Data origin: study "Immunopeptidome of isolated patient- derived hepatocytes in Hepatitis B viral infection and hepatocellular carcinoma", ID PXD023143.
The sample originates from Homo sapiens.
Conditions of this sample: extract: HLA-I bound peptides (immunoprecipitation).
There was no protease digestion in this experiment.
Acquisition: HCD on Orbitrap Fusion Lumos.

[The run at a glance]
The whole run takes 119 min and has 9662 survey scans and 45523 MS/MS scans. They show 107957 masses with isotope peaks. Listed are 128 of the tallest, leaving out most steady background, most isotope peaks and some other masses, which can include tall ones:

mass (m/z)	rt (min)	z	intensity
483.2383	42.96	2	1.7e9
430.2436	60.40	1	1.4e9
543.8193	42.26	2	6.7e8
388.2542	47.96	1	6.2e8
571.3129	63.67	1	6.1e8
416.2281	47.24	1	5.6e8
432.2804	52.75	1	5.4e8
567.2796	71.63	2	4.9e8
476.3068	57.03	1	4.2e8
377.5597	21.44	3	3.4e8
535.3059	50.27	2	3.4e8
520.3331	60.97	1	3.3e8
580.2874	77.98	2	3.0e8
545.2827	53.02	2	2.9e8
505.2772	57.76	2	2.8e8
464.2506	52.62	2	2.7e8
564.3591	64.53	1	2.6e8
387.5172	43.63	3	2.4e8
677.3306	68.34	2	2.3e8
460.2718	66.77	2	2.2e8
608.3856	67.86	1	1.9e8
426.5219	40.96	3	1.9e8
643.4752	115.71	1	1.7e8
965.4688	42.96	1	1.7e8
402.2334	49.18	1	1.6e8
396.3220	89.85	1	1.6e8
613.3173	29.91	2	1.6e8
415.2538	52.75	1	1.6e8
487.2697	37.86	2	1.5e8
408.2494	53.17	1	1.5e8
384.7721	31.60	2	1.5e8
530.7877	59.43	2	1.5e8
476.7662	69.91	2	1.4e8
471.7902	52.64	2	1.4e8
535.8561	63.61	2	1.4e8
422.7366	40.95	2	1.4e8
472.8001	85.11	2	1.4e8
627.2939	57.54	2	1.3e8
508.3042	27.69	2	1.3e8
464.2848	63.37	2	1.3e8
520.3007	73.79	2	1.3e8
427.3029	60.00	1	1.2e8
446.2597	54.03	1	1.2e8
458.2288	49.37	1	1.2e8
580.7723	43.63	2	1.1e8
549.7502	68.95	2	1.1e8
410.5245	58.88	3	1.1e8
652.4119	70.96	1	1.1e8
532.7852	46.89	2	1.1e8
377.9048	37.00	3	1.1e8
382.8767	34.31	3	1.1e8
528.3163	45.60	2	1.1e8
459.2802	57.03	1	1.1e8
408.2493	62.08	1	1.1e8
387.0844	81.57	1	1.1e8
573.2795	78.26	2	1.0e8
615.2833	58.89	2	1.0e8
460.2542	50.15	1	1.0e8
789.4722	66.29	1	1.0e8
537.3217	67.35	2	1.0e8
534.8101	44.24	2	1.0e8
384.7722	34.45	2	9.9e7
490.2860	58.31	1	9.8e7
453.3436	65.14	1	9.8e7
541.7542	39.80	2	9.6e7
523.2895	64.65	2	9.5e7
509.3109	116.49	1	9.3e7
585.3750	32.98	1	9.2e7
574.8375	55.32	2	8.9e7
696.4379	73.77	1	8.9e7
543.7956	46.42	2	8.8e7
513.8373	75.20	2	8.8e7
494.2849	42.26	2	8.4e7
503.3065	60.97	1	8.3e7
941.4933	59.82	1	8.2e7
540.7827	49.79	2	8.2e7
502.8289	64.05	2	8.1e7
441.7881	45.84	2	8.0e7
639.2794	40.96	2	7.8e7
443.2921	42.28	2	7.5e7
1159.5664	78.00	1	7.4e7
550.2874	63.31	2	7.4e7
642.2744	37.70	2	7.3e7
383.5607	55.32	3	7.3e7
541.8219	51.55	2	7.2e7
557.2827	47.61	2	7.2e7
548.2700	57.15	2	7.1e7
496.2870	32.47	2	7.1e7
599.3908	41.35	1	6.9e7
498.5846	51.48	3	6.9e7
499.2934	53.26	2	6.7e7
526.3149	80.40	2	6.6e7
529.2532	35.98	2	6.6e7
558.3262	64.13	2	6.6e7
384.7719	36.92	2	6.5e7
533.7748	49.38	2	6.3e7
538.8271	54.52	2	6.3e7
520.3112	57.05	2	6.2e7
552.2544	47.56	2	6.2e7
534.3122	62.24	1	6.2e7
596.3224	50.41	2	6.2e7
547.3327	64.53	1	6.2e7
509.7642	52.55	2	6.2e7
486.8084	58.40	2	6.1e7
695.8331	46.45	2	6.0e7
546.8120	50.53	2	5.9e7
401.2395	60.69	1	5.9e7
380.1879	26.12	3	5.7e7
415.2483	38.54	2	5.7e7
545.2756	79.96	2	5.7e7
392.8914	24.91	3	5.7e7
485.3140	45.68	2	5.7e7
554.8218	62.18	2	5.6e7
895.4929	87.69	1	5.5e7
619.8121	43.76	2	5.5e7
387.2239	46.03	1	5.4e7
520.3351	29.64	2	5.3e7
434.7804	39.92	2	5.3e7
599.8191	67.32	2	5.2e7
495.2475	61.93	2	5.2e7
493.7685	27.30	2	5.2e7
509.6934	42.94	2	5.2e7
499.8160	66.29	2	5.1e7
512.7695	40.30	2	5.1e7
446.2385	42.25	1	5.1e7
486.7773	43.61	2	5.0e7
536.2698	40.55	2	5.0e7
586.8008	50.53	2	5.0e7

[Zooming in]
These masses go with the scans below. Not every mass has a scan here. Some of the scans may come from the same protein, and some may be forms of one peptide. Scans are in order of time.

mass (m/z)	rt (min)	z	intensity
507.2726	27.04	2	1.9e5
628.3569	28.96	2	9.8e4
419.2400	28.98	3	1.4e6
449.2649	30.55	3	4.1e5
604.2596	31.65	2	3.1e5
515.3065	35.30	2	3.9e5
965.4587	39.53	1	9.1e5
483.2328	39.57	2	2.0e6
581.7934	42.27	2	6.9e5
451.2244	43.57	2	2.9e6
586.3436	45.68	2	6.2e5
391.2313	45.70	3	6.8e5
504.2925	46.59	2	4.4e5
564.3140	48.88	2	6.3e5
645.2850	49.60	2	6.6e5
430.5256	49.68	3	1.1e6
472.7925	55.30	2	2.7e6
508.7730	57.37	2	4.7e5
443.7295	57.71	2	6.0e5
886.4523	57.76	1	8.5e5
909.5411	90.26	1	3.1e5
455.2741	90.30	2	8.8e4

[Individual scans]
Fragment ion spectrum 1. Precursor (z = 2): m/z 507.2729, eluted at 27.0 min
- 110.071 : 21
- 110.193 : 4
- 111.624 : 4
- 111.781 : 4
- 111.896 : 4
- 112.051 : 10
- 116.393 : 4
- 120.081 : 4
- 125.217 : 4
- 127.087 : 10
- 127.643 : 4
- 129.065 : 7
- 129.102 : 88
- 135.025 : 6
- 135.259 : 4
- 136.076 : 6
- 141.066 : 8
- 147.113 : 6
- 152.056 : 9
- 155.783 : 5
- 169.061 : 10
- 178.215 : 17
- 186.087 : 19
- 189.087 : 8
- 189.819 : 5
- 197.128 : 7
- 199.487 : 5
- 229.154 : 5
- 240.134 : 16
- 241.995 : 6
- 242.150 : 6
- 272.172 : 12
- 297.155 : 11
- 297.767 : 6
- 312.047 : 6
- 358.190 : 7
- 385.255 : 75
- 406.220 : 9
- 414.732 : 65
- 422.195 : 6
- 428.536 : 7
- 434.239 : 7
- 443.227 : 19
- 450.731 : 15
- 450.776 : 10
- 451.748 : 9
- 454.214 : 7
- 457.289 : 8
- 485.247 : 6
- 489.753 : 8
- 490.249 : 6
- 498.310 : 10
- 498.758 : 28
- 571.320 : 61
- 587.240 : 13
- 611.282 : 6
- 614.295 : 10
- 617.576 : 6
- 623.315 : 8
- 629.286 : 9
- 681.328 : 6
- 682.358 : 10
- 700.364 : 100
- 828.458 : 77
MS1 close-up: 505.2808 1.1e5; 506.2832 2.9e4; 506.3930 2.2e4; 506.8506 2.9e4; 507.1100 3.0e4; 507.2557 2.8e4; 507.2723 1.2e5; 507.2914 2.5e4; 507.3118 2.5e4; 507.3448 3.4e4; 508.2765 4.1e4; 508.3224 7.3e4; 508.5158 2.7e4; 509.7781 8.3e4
Best match: GQKEGEPRI
Probability: 0.90
Fragment annotation:
* 700.364 = y6
* 828.458 = y7
* 385.255 = y3
* 414.732 = y7++
* 571.320 = y5
* 498.758 = precursor-NH3++
* 186.087 = b2
* 443.227 = b4
* 297.155 = b3-NH3
* 169.061 = b2-NH3
* 682.358 = y6-H2O
* 406.220 = y7-NH3++
* 629.286 = b6
* 611.282 = b6-H2O

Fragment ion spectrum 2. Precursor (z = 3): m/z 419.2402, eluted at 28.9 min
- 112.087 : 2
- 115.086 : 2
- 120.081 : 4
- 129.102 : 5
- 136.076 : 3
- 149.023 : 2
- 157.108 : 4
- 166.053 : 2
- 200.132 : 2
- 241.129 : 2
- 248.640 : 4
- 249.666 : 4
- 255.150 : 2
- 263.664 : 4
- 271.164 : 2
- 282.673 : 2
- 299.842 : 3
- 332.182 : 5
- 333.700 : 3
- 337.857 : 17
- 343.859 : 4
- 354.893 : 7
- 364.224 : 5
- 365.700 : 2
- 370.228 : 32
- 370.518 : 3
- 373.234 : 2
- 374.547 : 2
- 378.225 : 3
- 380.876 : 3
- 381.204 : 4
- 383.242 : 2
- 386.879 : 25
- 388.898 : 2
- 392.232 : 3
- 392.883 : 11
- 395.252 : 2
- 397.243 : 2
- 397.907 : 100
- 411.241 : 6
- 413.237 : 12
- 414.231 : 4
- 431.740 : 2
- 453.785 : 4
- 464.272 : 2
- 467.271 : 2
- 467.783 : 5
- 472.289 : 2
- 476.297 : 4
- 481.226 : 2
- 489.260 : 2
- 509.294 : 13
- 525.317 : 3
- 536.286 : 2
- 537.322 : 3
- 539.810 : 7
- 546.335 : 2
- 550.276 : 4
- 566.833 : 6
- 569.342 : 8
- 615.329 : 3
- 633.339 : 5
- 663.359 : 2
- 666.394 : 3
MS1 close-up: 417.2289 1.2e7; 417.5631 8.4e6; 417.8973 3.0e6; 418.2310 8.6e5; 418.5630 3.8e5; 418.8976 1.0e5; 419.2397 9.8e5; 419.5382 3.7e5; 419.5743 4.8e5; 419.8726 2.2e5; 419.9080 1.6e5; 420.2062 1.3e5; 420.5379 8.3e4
Best match: RRVNPPTLRM[+15.9949]
Probability: 0.99
Fragment annotation:
* 397.907 = precursor-CH4SO+++
* 509.294 = b4-NH3
* 413.237 = precursor-H2O+++
* 569.342 = y5-CH4SO
* 411.241 = b7++
* 467.783 = b8++
* 633.339 = y5
* 263.664 = b4++
* 157.108 = b2++
* 333.700 = y6-CH4SO++
* 666.394 = y6-CH4SO
* 537.322 = b9-NH3++
* 615.329 = y5-H2O
* 472.289 = y4-CH4SO
* 536.286 = y4
* 365.700 = y6++
* 395.252 = b3-NH3
* 255.150 = b4-NH3++
* 166.053 = y1
* 112.087 = imm(R-NH3)

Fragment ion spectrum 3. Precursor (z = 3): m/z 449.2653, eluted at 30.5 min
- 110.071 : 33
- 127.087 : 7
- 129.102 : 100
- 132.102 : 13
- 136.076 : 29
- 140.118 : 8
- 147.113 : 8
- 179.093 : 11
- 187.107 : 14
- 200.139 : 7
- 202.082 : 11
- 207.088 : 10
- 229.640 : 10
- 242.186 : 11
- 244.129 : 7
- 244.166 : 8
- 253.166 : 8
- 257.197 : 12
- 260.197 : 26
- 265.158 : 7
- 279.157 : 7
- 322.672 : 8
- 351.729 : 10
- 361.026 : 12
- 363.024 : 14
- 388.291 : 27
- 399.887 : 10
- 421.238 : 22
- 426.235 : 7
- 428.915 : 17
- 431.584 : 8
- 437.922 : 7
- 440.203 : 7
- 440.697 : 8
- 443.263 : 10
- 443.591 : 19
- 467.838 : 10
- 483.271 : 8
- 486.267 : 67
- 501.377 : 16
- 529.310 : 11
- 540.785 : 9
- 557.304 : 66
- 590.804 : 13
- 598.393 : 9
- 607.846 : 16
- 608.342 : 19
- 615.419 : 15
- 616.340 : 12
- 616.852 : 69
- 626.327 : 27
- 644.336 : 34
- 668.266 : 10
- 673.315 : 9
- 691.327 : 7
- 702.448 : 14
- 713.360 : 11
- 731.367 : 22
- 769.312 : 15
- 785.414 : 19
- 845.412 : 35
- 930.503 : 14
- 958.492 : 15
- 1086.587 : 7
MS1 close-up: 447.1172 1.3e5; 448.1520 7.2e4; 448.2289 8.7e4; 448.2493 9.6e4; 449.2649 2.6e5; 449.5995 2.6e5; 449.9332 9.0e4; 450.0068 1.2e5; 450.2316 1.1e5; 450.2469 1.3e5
Best match: IRSEASSNLKKL
Probability: 0.99
Fragment annotation:
* 616.852 = y11++
* 486.267 = b4
* 557.304 = b5
* 845.412 = b8
* 644.336 = b6
* 388.291 = y3
* 626.327 = b6-H2O
* 260.197 = y2
* 731.367 = b7
* 443.591 = precursor-NH3+++
* 608.342 = y11-NH3++
* 501.377 = y4
* 607.846 = b11++
* 615.419 = y5
* 958.492 = b9
* 702.448 = y6
* 930.503 = a9
* 132.102 = y1
* 616.340 = a6
* 257.197 = internal-KK
* 713.360 = b7-H2O
* 202.082 = internal-SN
* 529.310 = a5
* 242.186 = y2-H2O
* 351.729 = y6++
* 443.263 = precursor-H2O+++
* 598.393 = y5-NH3
* 322.672 = b6++
* 253.166 = b2-NH3
* 127.087 = b2-NH3++
* 1086.587 = b10
* 279.157 = b5++

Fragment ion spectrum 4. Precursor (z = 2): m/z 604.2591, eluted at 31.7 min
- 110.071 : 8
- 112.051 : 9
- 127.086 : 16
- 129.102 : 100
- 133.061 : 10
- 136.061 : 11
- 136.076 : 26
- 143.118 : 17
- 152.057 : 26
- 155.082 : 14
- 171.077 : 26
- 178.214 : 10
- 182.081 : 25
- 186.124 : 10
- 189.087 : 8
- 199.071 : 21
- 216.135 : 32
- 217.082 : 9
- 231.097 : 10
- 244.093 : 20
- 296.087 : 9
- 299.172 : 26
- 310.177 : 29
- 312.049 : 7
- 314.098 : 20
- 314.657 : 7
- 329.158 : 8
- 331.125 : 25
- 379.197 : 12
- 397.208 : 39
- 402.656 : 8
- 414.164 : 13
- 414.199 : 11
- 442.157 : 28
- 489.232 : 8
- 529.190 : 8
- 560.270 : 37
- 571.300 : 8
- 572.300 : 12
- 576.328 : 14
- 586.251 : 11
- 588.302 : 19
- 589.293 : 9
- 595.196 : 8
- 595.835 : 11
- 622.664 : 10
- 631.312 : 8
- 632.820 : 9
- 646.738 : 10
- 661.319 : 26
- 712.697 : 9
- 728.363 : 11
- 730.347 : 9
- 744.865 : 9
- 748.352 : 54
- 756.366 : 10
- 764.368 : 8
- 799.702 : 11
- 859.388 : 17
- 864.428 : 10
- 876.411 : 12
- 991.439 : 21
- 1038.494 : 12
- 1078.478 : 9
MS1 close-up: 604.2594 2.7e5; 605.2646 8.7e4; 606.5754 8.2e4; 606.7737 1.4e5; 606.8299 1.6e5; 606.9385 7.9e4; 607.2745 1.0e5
Best match: ESDQSTYSKY
Probability: 0.99
Fragment annotation:
* 748.352 = y6
* 397.208 = y3
* 560.270 = y4
* 310.177 = y2
* 442.157 = b4-H2O
* 136.076 = imm(Y)
* 661.319 = y5
* 182.081 = y1
* 331.125 = internal-SDQ
* 199.071 = b2-H2O
* 991.439 = y8
* 314.098 = b3-H2O
* 859.388 = y7-NH3
* 379.197 = y3-H2O
* 876.411 = y7
* 730.347 = y6-H2O
* 217.082 = b2
* 1078.478 = y9
* 189.087 = a2
* 529.190 = b5-H2O

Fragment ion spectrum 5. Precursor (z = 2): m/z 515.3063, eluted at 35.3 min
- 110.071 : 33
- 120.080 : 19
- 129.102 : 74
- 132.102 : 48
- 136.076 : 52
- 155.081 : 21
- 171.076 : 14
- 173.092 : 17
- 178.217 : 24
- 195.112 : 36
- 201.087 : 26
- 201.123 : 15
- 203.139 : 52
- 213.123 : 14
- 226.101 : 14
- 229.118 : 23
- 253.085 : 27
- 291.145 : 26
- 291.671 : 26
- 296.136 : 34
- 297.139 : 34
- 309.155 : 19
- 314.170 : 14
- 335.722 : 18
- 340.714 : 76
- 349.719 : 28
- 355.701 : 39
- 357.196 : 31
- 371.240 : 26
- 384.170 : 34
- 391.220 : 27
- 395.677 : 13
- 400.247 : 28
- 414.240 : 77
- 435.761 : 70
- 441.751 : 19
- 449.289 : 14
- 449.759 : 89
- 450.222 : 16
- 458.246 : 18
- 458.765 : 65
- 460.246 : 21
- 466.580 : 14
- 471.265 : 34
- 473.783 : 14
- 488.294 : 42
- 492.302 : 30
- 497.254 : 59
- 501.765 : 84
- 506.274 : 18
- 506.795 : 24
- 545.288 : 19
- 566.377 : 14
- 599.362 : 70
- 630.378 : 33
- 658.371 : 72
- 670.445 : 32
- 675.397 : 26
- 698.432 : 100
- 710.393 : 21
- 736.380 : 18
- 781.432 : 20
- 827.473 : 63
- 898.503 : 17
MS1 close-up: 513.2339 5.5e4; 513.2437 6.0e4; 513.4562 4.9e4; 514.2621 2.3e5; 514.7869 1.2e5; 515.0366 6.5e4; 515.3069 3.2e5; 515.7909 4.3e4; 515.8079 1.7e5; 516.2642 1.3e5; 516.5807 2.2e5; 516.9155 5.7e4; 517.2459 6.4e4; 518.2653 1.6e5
Best match: RLSNKVEAI
Probability: 0.99
Fragment annotation:
* 698.432 = b6
* 449.759 = b8++
* 414.240 = b7++
* 340.714 = b6-H2O++
* 599.362 = b5
* 827.473 = b7
* 203.139 = y2
* 132.102 = y1
* 471.265 = b4
* 349.719 = b6++
* 291.671 = b5-NH3++
* 506.795 = precursor-NH3++
* 898.503 = b8
* 314.170 = y3-H2O

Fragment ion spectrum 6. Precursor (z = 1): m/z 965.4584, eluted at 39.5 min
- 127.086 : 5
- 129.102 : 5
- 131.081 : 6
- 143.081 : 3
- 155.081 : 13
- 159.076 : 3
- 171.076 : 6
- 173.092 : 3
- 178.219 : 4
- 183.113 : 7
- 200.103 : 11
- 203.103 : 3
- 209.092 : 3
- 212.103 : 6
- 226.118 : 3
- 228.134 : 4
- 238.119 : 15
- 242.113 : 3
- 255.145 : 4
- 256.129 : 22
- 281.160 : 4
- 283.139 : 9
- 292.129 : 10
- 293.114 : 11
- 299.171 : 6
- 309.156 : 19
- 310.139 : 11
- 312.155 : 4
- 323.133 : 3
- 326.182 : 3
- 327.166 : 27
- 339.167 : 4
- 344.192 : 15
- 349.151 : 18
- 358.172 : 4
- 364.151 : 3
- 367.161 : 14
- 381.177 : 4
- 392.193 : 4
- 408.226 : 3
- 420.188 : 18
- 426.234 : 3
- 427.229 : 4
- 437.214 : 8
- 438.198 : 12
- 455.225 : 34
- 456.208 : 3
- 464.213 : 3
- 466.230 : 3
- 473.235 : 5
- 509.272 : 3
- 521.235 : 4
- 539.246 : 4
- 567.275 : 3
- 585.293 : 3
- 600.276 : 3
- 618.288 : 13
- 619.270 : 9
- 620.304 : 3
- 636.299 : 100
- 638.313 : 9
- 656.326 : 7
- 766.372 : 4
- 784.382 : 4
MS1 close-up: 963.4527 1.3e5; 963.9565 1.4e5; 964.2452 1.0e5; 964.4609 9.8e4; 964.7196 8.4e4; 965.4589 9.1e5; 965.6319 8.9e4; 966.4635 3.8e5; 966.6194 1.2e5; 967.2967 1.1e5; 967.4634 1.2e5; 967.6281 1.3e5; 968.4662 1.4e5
Best match: VELADAGQY
Probability: 0.90
Fragment annotation:
* 420.188 = y4-H2O
* 349.151 = y3-H2O
* 367.161 = y3
* 438.198 = y4
* 310.139 = y2
* 292.129 = y2-H2O
* 638.313 = b7-H2O
* 656.326 = b7
* 784.382 = b8
* 766.372 = b8-H2O

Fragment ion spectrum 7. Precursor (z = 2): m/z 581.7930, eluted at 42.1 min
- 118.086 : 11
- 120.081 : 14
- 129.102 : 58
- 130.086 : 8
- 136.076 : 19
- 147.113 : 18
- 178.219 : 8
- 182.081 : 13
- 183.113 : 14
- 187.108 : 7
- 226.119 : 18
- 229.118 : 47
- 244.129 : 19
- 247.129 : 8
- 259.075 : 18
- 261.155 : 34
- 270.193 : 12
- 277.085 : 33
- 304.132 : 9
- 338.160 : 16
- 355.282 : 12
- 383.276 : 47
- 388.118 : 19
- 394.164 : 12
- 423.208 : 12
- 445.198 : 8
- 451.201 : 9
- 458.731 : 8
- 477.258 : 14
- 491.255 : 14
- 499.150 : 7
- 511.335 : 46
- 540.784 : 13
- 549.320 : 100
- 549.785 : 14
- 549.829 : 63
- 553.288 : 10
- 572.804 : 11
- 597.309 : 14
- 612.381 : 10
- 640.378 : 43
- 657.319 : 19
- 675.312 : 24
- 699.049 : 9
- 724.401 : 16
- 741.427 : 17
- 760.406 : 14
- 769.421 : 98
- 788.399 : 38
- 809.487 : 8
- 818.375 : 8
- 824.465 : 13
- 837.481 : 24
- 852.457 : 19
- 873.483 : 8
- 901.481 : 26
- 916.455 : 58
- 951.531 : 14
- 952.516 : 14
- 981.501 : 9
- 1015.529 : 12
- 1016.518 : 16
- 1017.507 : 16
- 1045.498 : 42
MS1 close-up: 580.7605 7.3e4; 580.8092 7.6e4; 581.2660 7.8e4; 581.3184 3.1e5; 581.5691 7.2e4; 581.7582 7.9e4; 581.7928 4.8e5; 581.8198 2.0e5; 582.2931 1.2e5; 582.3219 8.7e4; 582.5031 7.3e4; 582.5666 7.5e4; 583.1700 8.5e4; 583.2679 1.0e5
Best match: RLIQEEM[+15.9949]EV
Probability: 0.99
Fragment annotation:
* 769.421 = b6
* 916.455 = b7
* 383.276 = b3
* 229.118 = y2-H2O
* 511.335 = b4
* 640.378 = b5
* 1045.498 = b8
* 852.457 = b7-CH4SO
* 741.427 = a6
* 1017.507 = a8
* 270.193 = b2
* 355.282 = a3
* 394.164 = y3
* 118.086 = y1
* 612.381 = a5
* 981.501 = b8-CH4SO
* 458.731 = b7++
* 247.129 = y2

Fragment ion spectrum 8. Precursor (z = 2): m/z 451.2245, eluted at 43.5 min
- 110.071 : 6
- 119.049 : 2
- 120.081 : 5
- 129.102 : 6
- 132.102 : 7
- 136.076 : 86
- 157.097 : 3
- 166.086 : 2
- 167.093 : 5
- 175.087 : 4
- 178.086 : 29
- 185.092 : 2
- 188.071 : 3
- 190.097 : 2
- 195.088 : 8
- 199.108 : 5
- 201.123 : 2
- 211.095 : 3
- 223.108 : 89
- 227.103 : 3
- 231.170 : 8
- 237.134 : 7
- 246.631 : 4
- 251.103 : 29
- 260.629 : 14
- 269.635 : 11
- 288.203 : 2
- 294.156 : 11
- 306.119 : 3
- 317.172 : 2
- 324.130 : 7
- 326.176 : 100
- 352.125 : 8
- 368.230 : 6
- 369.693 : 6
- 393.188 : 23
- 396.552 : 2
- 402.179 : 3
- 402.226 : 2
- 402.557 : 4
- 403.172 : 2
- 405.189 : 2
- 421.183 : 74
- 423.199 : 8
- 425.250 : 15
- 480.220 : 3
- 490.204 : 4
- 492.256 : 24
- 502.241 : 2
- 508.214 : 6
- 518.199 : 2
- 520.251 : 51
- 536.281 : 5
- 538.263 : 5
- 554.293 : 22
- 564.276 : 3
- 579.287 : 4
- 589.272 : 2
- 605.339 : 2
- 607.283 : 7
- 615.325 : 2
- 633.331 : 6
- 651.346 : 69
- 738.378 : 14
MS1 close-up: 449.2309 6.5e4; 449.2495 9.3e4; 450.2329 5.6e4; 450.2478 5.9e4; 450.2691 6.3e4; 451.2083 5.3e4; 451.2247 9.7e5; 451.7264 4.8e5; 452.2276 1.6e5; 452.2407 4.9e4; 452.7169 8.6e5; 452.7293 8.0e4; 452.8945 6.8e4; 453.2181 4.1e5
Best match: YSPEGHVL
Probability: 0.99
Fragment annotation:
* 326.176 = y6++
* 223.108 = a2
* 136.076 = imm(Y)
* 421.183 = internal-PEGH
* 651.346 = y6
* 520.251 = internal-PEGHV
* 251.103 = b2
* 554.293 = y5
* 425.250 = y4
* 738.378 = y7
* 294.156 = internal-GHV
* 231.170 = y2
* 195.088 = internal-GH
* 423.199 = internal-EGHV
* 324.130 = internal-EGH
* 237.134 = internal-HV
* 132.102 = y1
* 368.230 = y3
* 110.071 = imm(H)
* 633.331 = y6-H2O
* 369.693 = y7++
* 167.093 = internal-GH-CO
* 199.108 = internal-PE-CO
* 536.281 = y5-H2O
* 227.103 = internal-PE
* 157.097 = internal-SP-CO
* 306.119 = internal-EGH-H2O
* 317.172 = y6-H2O++
* 185.092 = internal-SP

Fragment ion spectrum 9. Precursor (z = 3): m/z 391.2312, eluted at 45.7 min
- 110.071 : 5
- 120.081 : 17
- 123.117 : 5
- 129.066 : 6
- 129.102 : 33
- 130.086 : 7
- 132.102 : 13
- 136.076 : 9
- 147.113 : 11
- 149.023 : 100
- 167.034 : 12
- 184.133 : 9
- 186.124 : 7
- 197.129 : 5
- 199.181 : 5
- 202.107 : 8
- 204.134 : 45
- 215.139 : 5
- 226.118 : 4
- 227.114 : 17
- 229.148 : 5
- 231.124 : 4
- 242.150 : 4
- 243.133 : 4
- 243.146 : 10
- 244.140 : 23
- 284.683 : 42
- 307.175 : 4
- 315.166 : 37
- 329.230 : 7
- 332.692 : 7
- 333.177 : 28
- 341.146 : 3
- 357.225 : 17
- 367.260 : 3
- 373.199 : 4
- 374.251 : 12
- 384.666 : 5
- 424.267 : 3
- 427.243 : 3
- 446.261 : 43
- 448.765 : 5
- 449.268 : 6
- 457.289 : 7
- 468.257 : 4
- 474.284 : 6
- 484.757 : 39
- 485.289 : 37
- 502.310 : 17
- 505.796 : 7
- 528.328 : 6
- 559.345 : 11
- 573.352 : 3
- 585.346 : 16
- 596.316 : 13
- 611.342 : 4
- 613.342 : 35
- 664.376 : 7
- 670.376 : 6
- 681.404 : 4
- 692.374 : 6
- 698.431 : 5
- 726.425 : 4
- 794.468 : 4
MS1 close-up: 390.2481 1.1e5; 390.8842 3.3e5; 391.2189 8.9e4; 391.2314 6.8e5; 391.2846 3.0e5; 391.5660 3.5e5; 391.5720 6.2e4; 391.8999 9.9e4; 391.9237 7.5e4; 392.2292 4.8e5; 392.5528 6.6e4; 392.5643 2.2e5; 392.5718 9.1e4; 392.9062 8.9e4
Best match: SRIQQIIEGK
Probability: 0.99
Fragment annotation:
* 204.134 = y2
* 446.261 = y4
* 315.166 = y3-H2O
* 613.342 = b5
* 129.102 = y1-H2O
* 333.177 = y3
* 244.140 = b2
* 227.114 = b2-NH3
* 357.225 = b3
* 585.346 = a5
* 596.316 = b5-NH3
* 559.345 = y5
* 147.113 = y1
* 243.146 = b4++
* 329.230 = a3
* 130.086 = y1-NH3
* 186.124 = y2-H2O
* 670.376 = y6-NH3
* 698.431 = a6
* 215.139 = internal-IE-CO
* 307.175 = b5++
* 243.133 = internal-IE
* 468.257 = b4-NH3
* 242.150 = internal-IQ
* 726.425 = b6

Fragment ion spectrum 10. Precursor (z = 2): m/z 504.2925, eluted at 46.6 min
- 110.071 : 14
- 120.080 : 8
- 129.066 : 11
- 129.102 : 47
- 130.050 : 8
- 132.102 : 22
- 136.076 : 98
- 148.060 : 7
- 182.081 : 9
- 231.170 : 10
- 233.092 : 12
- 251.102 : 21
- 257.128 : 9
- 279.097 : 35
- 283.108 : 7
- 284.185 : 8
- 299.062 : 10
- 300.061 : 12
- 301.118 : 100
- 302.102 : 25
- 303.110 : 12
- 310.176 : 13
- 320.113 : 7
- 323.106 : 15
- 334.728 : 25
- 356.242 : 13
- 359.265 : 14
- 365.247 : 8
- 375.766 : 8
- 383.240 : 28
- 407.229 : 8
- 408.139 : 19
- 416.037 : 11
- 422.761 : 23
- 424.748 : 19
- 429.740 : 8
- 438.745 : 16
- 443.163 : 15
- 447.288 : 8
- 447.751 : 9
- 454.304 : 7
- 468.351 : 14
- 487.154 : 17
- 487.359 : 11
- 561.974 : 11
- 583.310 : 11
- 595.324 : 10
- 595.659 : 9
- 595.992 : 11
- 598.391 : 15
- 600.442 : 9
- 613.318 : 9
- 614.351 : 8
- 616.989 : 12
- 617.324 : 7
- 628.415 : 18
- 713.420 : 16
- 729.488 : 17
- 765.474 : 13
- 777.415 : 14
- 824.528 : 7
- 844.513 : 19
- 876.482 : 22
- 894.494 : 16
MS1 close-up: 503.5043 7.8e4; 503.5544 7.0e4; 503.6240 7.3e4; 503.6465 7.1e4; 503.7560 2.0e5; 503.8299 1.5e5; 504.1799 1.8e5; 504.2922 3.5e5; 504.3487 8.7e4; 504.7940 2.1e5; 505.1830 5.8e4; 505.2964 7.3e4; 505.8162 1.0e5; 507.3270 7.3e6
Best match: YDELKKVI
Probability: 0.99
Fragment annotation:
* 136.076 = imm(Y)
* 279.097 = b2
* 422.761 = y7++
* 132.102 = y1
* 876.482 = b7
* 251.102 = a2
* 408.139 = b3
* 844.513 = y7
* 729.488 = y6
* 438.745 = b7++
* 777.415 = b6
* 359.265 = y3
* 356.242 = y6-H2O++
* 487.359 = y4
* 231.170 = y2
* 600.442 = y5
* 429.740 = b7-H2O++
* 365.247 = y6++

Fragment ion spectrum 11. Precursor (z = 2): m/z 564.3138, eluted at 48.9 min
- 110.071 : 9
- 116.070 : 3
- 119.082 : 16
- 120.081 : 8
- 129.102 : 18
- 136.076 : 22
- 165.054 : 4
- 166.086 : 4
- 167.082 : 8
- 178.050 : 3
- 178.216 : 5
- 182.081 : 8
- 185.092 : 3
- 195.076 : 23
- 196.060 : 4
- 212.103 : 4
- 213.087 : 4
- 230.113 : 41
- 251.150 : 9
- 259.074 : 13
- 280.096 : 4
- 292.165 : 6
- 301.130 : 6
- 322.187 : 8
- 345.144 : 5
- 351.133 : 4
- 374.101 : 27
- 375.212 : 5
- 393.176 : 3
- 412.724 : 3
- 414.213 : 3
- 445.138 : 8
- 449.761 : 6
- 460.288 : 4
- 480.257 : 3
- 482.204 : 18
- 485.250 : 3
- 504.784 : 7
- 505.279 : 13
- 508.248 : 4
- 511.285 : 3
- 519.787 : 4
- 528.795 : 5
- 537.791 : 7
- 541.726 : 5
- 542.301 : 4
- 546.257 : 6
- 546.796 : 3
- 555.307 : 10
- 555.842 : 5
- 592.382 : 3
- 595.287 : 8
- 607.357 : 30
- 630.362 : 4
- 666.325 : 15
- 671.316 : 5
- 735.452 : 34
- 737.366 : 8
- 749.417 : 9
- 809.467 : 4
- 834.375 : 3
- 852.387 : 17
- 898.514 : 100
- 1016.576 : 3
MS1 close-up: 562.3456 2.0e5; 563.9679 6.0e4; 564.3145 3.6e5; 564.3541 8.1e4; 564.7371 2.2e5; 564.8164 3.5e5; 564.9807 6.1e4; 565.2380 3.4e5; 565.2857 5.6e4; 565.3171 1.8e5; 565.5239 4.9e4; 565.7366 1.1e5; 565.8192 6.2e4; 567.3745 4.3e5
Best match: TQYKFRLTA
Probability: 0.99
Fragment annotation:
* 898.514 = y7
* 230.113 = b2
* 735.452 = y6
* 607.357 = y5
* 136.076 = imm(Y)
* 505.279 = y8-NH3++
* 555.307 = precursor-H2O++
* 120.081 = imm(F)
* 504.784 = y8-H2O++
* 449.761 = y7++
* 292.165 = internal-YK
* 519.787 = b8++
* 213.087 = b2-NH3
* 460.288 = y4
* 212.103 = b2-H2O
* 412.724 = b6++
* 393.176 = b3

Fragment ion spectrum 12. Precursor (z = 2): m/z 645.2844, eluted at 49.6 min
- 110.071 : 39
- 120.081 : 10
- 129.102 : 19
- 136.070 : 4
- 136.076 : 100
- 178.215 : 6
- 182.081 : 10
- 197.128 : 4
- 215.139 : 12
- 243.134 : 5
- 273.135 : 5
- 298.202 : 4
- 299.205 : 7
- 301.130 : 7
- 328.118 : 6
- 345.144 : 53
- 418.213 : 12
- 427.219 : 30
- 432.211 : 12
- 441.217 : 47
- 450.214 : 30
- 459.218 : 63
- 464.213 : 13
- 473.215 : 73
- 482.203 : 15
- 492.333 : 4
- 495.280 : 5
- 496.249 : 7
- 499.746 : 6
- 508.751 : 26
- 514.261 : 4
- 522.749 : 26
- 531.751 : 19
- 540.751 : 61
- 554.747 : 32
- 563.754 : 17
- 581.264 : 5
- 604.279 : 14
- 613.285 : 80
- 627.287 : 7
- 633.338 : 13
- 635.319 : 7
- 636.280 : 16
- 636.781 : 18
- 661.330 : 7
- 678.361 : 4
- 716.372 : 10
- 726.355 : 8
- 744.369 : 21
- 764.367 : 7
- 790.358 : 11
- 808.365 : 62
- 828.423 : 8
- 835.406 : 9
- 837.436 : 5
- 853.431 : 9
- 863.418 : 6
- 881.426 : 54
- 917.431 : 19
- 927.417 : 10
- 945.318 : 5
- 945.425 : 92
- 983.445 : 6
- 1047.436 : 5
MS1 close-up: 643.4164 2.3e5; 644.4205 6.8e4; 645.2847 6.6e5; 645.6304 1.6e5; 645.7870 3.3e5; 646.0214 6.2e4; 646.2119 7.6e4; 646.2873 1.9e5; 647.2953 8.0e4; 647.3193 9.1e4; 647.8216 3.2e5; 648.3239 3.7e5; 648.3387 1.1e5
Best match: ELDRFM[+15.9949]HYY
Probability: 0.99
Fragment annotation:
* 136.076 = imm(Y)
* 945.425 = b7
* 613.285 = precursor-CH4SO++
* 473.215 = b7++
* 808.365 = b6
* 881.426 = b7-CH4SO
* 345.144 = y2
* 110.071 = imm(H)
* 554.747 = b8++
* 744.369 = b6-CH4SO
* 917.431 = a7
* 636.781 = precursor-H2O++ isotope
* 636.280 = precursor-H2O++
* 482.203 = y3
* 633.338 = a5
* 464.213 = b7-H2O++
* 215.139 = a2
* 790.358 = b6-H2O
* 927.417 = b7-H2O
* 120.081 = imm(F)
* 182.081 = y1
* 496.249 = b4-H2O
* 661.330 = b5
* 301.130 = internal-HY
* 1047.436 = y7
* 243.134 = b2
* 273.135 = internal-HY-CO
* 514.261 = b4

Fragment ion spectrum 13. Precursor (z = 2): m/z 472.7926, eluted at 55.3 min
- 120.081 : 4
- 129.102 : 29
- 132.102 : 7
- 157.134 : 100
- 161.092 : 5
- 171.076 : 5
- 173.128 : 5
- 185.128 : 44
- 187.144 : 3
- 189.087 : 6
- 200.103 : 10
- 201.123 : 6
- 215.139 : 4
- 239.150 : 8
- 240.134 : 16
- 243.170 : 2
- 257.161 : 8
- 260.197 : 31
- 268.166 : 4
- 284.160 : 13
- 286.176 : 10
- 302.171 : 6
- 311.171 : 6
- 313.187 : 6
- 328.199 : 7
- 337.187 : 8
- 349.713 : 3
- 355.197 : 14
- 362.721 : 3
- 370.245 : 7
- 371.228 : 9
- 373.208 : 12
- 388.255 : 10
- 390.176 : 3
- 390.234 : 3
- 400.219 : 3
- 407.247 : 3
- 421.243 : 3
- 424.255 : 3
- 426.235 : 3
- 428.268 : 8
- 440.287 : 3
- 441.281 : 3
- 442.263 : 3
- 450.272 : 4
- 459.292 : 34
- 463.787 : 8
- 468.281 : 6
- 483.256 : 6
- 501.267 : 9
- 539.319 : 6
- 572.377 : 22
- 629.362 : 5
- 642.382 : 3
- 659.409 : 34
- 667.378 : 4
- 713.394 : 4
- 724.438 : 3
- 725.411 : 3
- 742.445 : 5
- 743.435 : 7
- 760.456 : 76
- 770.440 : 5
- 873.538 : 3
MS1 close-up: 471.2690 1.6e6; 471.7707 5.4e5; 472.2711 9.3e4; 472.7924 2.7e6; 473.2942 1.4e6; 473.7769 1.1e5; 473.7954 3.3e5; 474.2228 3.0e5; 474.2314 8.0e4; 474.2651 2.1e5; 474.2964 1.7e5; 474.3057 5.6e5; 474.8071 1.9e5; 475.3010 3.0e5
Best match: ALTSIAQKI
Probability: 0.99
Fragment annotation:
* 157.134 = a2
* 760.456 = y7
* 185.128 = b2
* 459.292 = y4
* 659.409 = y6
* 260.197 = y2
* 572.377 = y5
* 355.197 = b4-H2O
* 284.160 = internal-LTS-H2O
* 373.208 = b4
* 388.255 = y3
* 200.103 = internal-AQ
* 286.176 = b3
* 371.228 = y3-NH3
* 463.787 = precursor-H2O++
* 257.161 = internal-QK
* 428.268 = y8-H2O++
* 328.199 = internal-AQK
* 370.245 = y3-H2O
* 743.435 = y7-NH3
* 132.102 = y1
* 189.087 = internal-TS
* 539.319 = b6-H2O
* 468.281 = b5-H2O
* 302.171 = internal-LTS
* 201.123 = internal-SI
* 313.187 = internal-IAQ
* 161.092 = internal-TS-CO
* 742.445 = y7-H2O
* 173.128 = internal-SI-CO
* 171.076 = internal-TS-H2O
* 667.378 = b7-H2O
* 215.139 = internal-LT
* 268.166 = b3-H2O
* 441.281 = y4-H2O
* 400.219 = internal-SIAQ
* 642.382 = y6-NH3
* 442.263 = y4-NH3
* 873.538 = y8
* 407.247 = b8++
* 187.144 = internal-LT-CO
* 243.170 = y2-NH3

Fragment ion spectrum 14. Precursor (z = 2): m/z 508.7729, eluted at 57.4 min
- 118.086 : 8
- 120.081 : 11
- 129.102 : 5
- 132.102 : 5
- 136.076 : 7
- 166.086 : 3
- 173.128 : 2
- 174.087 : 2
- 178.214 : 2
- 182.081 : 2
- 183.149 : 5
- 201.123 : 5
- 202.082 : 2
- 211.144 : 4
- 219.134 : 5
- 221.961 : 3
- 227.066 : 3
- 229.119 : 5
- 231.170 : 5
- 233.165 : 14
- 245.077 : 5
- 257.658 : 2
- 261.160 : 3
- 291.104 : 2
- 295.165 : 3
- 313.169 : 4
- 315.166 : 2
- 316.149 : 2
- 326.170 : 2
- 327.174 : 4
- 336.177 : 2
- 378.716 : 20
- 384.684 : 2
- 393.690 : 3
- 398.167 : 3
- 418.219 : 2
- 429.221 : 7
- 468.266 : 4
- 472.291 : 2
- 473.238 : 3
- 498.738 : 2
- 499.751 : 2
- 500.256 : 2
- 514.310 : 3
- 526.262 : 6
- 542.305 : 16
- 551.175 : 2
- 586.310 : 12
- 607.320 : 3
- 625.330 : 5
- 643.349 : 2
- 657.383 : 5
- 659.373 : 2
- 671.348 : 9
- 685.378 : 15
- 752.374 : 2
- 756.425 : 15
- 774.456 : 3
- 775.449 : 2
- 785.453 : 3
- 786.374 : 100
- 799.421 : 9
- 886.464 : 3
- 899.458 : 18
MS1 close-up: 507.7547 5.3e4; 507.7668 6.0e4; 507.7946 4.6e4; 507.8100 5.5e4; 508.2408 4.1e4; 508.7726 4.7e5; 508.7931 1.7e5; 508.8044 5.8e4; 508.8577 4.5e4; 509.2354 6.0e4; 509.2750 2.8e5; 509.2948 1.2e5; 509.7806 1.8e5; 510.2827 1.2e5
Best match: RQSGIEDLV
Probability: 0.99
Fragment annotation:
* 786.374 = b7
* 899.458 = b8
* 542.305 = b5
* 671.348 = b6
* 118.086 = y1
* 429.221 = b4
* 245.077 = internal-ED
* 201.123 = internal-DL-CO
* 231.170 = y2
* 229.119 = internal-DL
* 327.174 = b6-H2O++
* 393.690 = b7++
* 227.066 = internal-ED-H2O
* 514.310 = a5
* 643.349 = a6
* 500.256 = precursor-NH3++
* 336.177 = b6++
* 384.684 = b7-H2O++

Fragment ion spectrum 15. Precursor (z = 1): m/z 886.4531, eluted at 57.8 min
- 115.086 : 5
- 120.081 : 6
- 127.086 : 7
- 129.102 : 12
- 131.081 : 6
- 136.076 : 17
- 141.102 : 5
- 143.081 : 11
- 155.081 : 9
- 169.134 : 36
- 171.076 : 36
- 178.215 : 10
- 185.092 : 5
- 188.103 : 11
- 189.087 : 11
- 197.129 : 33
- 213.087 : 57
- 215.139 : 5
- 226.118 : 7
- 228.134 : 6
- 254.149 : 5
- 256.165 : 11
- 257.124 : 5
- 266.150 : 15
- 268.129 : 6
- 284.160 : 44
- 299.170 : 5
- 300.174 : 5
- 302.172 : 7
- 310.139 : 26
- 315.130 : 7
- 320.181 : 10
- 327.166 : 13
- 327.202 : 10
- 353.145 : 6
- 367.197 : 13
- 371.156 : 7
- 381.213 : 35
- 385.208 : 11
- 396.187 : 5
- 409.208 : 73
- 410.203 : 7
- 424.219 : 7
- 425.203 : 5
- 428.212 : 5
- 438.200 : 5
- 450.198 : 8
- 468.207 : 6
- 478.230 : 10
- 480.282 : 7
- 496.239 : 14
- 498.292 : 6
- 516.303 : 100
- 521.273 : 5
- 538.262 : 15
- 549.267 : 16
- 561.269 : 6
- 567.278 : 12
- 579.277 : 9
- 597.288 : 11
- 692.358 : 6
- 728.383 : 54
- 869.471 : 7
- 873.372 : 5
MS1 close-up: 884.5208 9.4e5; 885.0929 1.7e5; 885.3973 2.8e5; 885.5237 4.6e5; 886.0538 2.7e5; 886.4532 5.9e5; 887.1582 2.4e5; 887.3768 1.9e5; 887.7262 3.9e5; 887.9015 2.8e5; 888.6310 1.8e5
Best match: SAPDPVSTL
Probability: 0.99
Fragment annotation:
* 516.303 = y5
* 409.208 = internal-PDPV
* 728.383 = y7
* 284.160 = internal-PVS
* 310.139 = internal-PDP
* 549.267 = b6-H2O
* 266.150 = internal-PVS-H2O
* 496.239 = internal-PDPVS
* 567.278 = b6
* 385.208 = internal-PVST
* 597.288 = internal-PDPVST
* 320.181 = y3
* 450.198 = b5-H2O
* 371.156 = b4
* 302.172 = y3-H2O
* 353.145 = b4-H2O
* 228.134 = a3
* 468.207 = b5
* 131.081 = a2
* 498.292 = y5-H2O
* 215.139 = y2-H2O

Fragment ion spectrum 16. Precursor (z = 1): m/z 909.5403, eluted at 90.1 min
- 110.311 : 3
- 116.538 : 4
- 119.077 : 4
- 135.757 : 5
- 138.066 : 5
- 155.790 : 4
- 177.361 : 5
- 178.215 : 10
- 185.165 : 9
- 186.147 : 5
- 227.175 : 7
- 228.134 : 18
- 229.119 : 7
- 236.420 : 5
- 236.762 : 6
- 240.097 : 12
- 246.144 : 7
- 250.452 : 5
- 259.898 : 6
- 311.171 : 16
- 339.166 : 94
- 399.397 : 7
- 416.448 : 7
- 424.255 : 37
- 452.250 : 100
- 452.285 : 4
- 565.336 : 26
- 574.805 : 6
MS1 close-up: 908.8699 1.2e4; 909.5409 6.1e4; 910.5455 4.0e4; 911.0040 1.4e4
Best match: [-17.0265]-QQVILVQV
Probability: 0.99
Fragment annotation:
* 452.250 = b4
* 339.166 = b3
* 424.255 = a4
* 565.336 = b5
* 228.134 = y2-H2O
* 311.171 = a3
* 240.097 = b2
* 227.175 = internal-IL
* 246.144 = y2

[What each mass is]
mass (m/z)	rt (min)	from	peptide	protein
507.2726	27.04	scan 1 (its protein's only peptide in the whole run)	GQKEGEPRI	PLS3 (rests on one peptide)
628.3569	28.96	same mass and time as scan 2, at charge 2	RRVNPPTLRM[+15.9949]	INF2
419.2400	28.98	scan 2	RRVNPPTLRM[+15.9949]	INF2
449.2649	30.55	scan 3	IRSEASSNLKKL	INF2
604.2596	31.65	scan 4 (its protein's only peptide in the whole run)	ESDQSTYSKY	NKTR (rests on one peptide)
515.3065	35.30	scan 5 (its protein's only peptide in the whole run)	RLSNKVEAI	MCM4 (rests on one peptide)
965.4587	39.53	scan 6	VELADAGQY	-
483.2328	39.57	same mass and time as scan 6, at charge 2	VELADAGQY	-
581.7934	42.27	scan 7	RLIQEEM[+15.9949]EV	PTAR1
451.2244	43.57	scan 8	YSPEGHVL	INF2
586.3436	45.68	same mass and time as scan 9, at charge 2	SRIQQIIEGK	OPA1
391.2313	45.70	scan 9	SRIQQIIEGK	OPA1
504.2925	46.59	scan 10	YDELKKVI	SLC25A6
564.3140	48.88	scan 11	TQYKFRLTA	FNDC3B
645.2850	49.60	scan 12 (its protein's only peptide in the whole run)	ELDRFM[+15.9949]HYY	ANKIB1 (rests on one peptide)
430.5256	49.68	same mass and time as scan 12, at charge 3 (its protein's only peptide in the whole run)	ELDRFM[+15.9949]HYY	ANKIB1 (rests on one peptide)
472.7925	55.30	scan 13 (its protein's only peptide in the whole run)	ALTSIAQKI	NUBP2 (rests on one peptide)
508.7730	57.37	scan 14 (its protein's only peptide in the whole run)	RQSGIEDLV	MAEA (rests on one peptide)
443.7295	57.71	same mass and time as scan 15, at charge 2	SAPDPVSTL	FNDC3B
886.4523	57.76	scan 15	SAPDPVSTL	FNDC3B
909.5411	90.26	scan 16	[-17.0265]-QQVILVQV	FNDC3B (or a close relative)
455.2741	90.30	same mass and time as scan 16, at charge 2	[-17.0265]-QQVILVQV	FNDC3B (or a close relative)

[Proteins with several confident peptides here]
- Scans 2, 3 and 8: 3 peptides of Inverted formin-2 (INF2, Q27J81). These scans cover residues 153-160, 555-564 and 836-847 of its 1249 residues.
- Scans 11, 15 and 16: 3 peptides of Fibronectin type III domain-containing protein 3B (FNDC3B, Q53EP0). These scans cover residues 36-43, 542-550 and 859-867 of its 1204 residues. 1 of the peptides could also come from a close relative.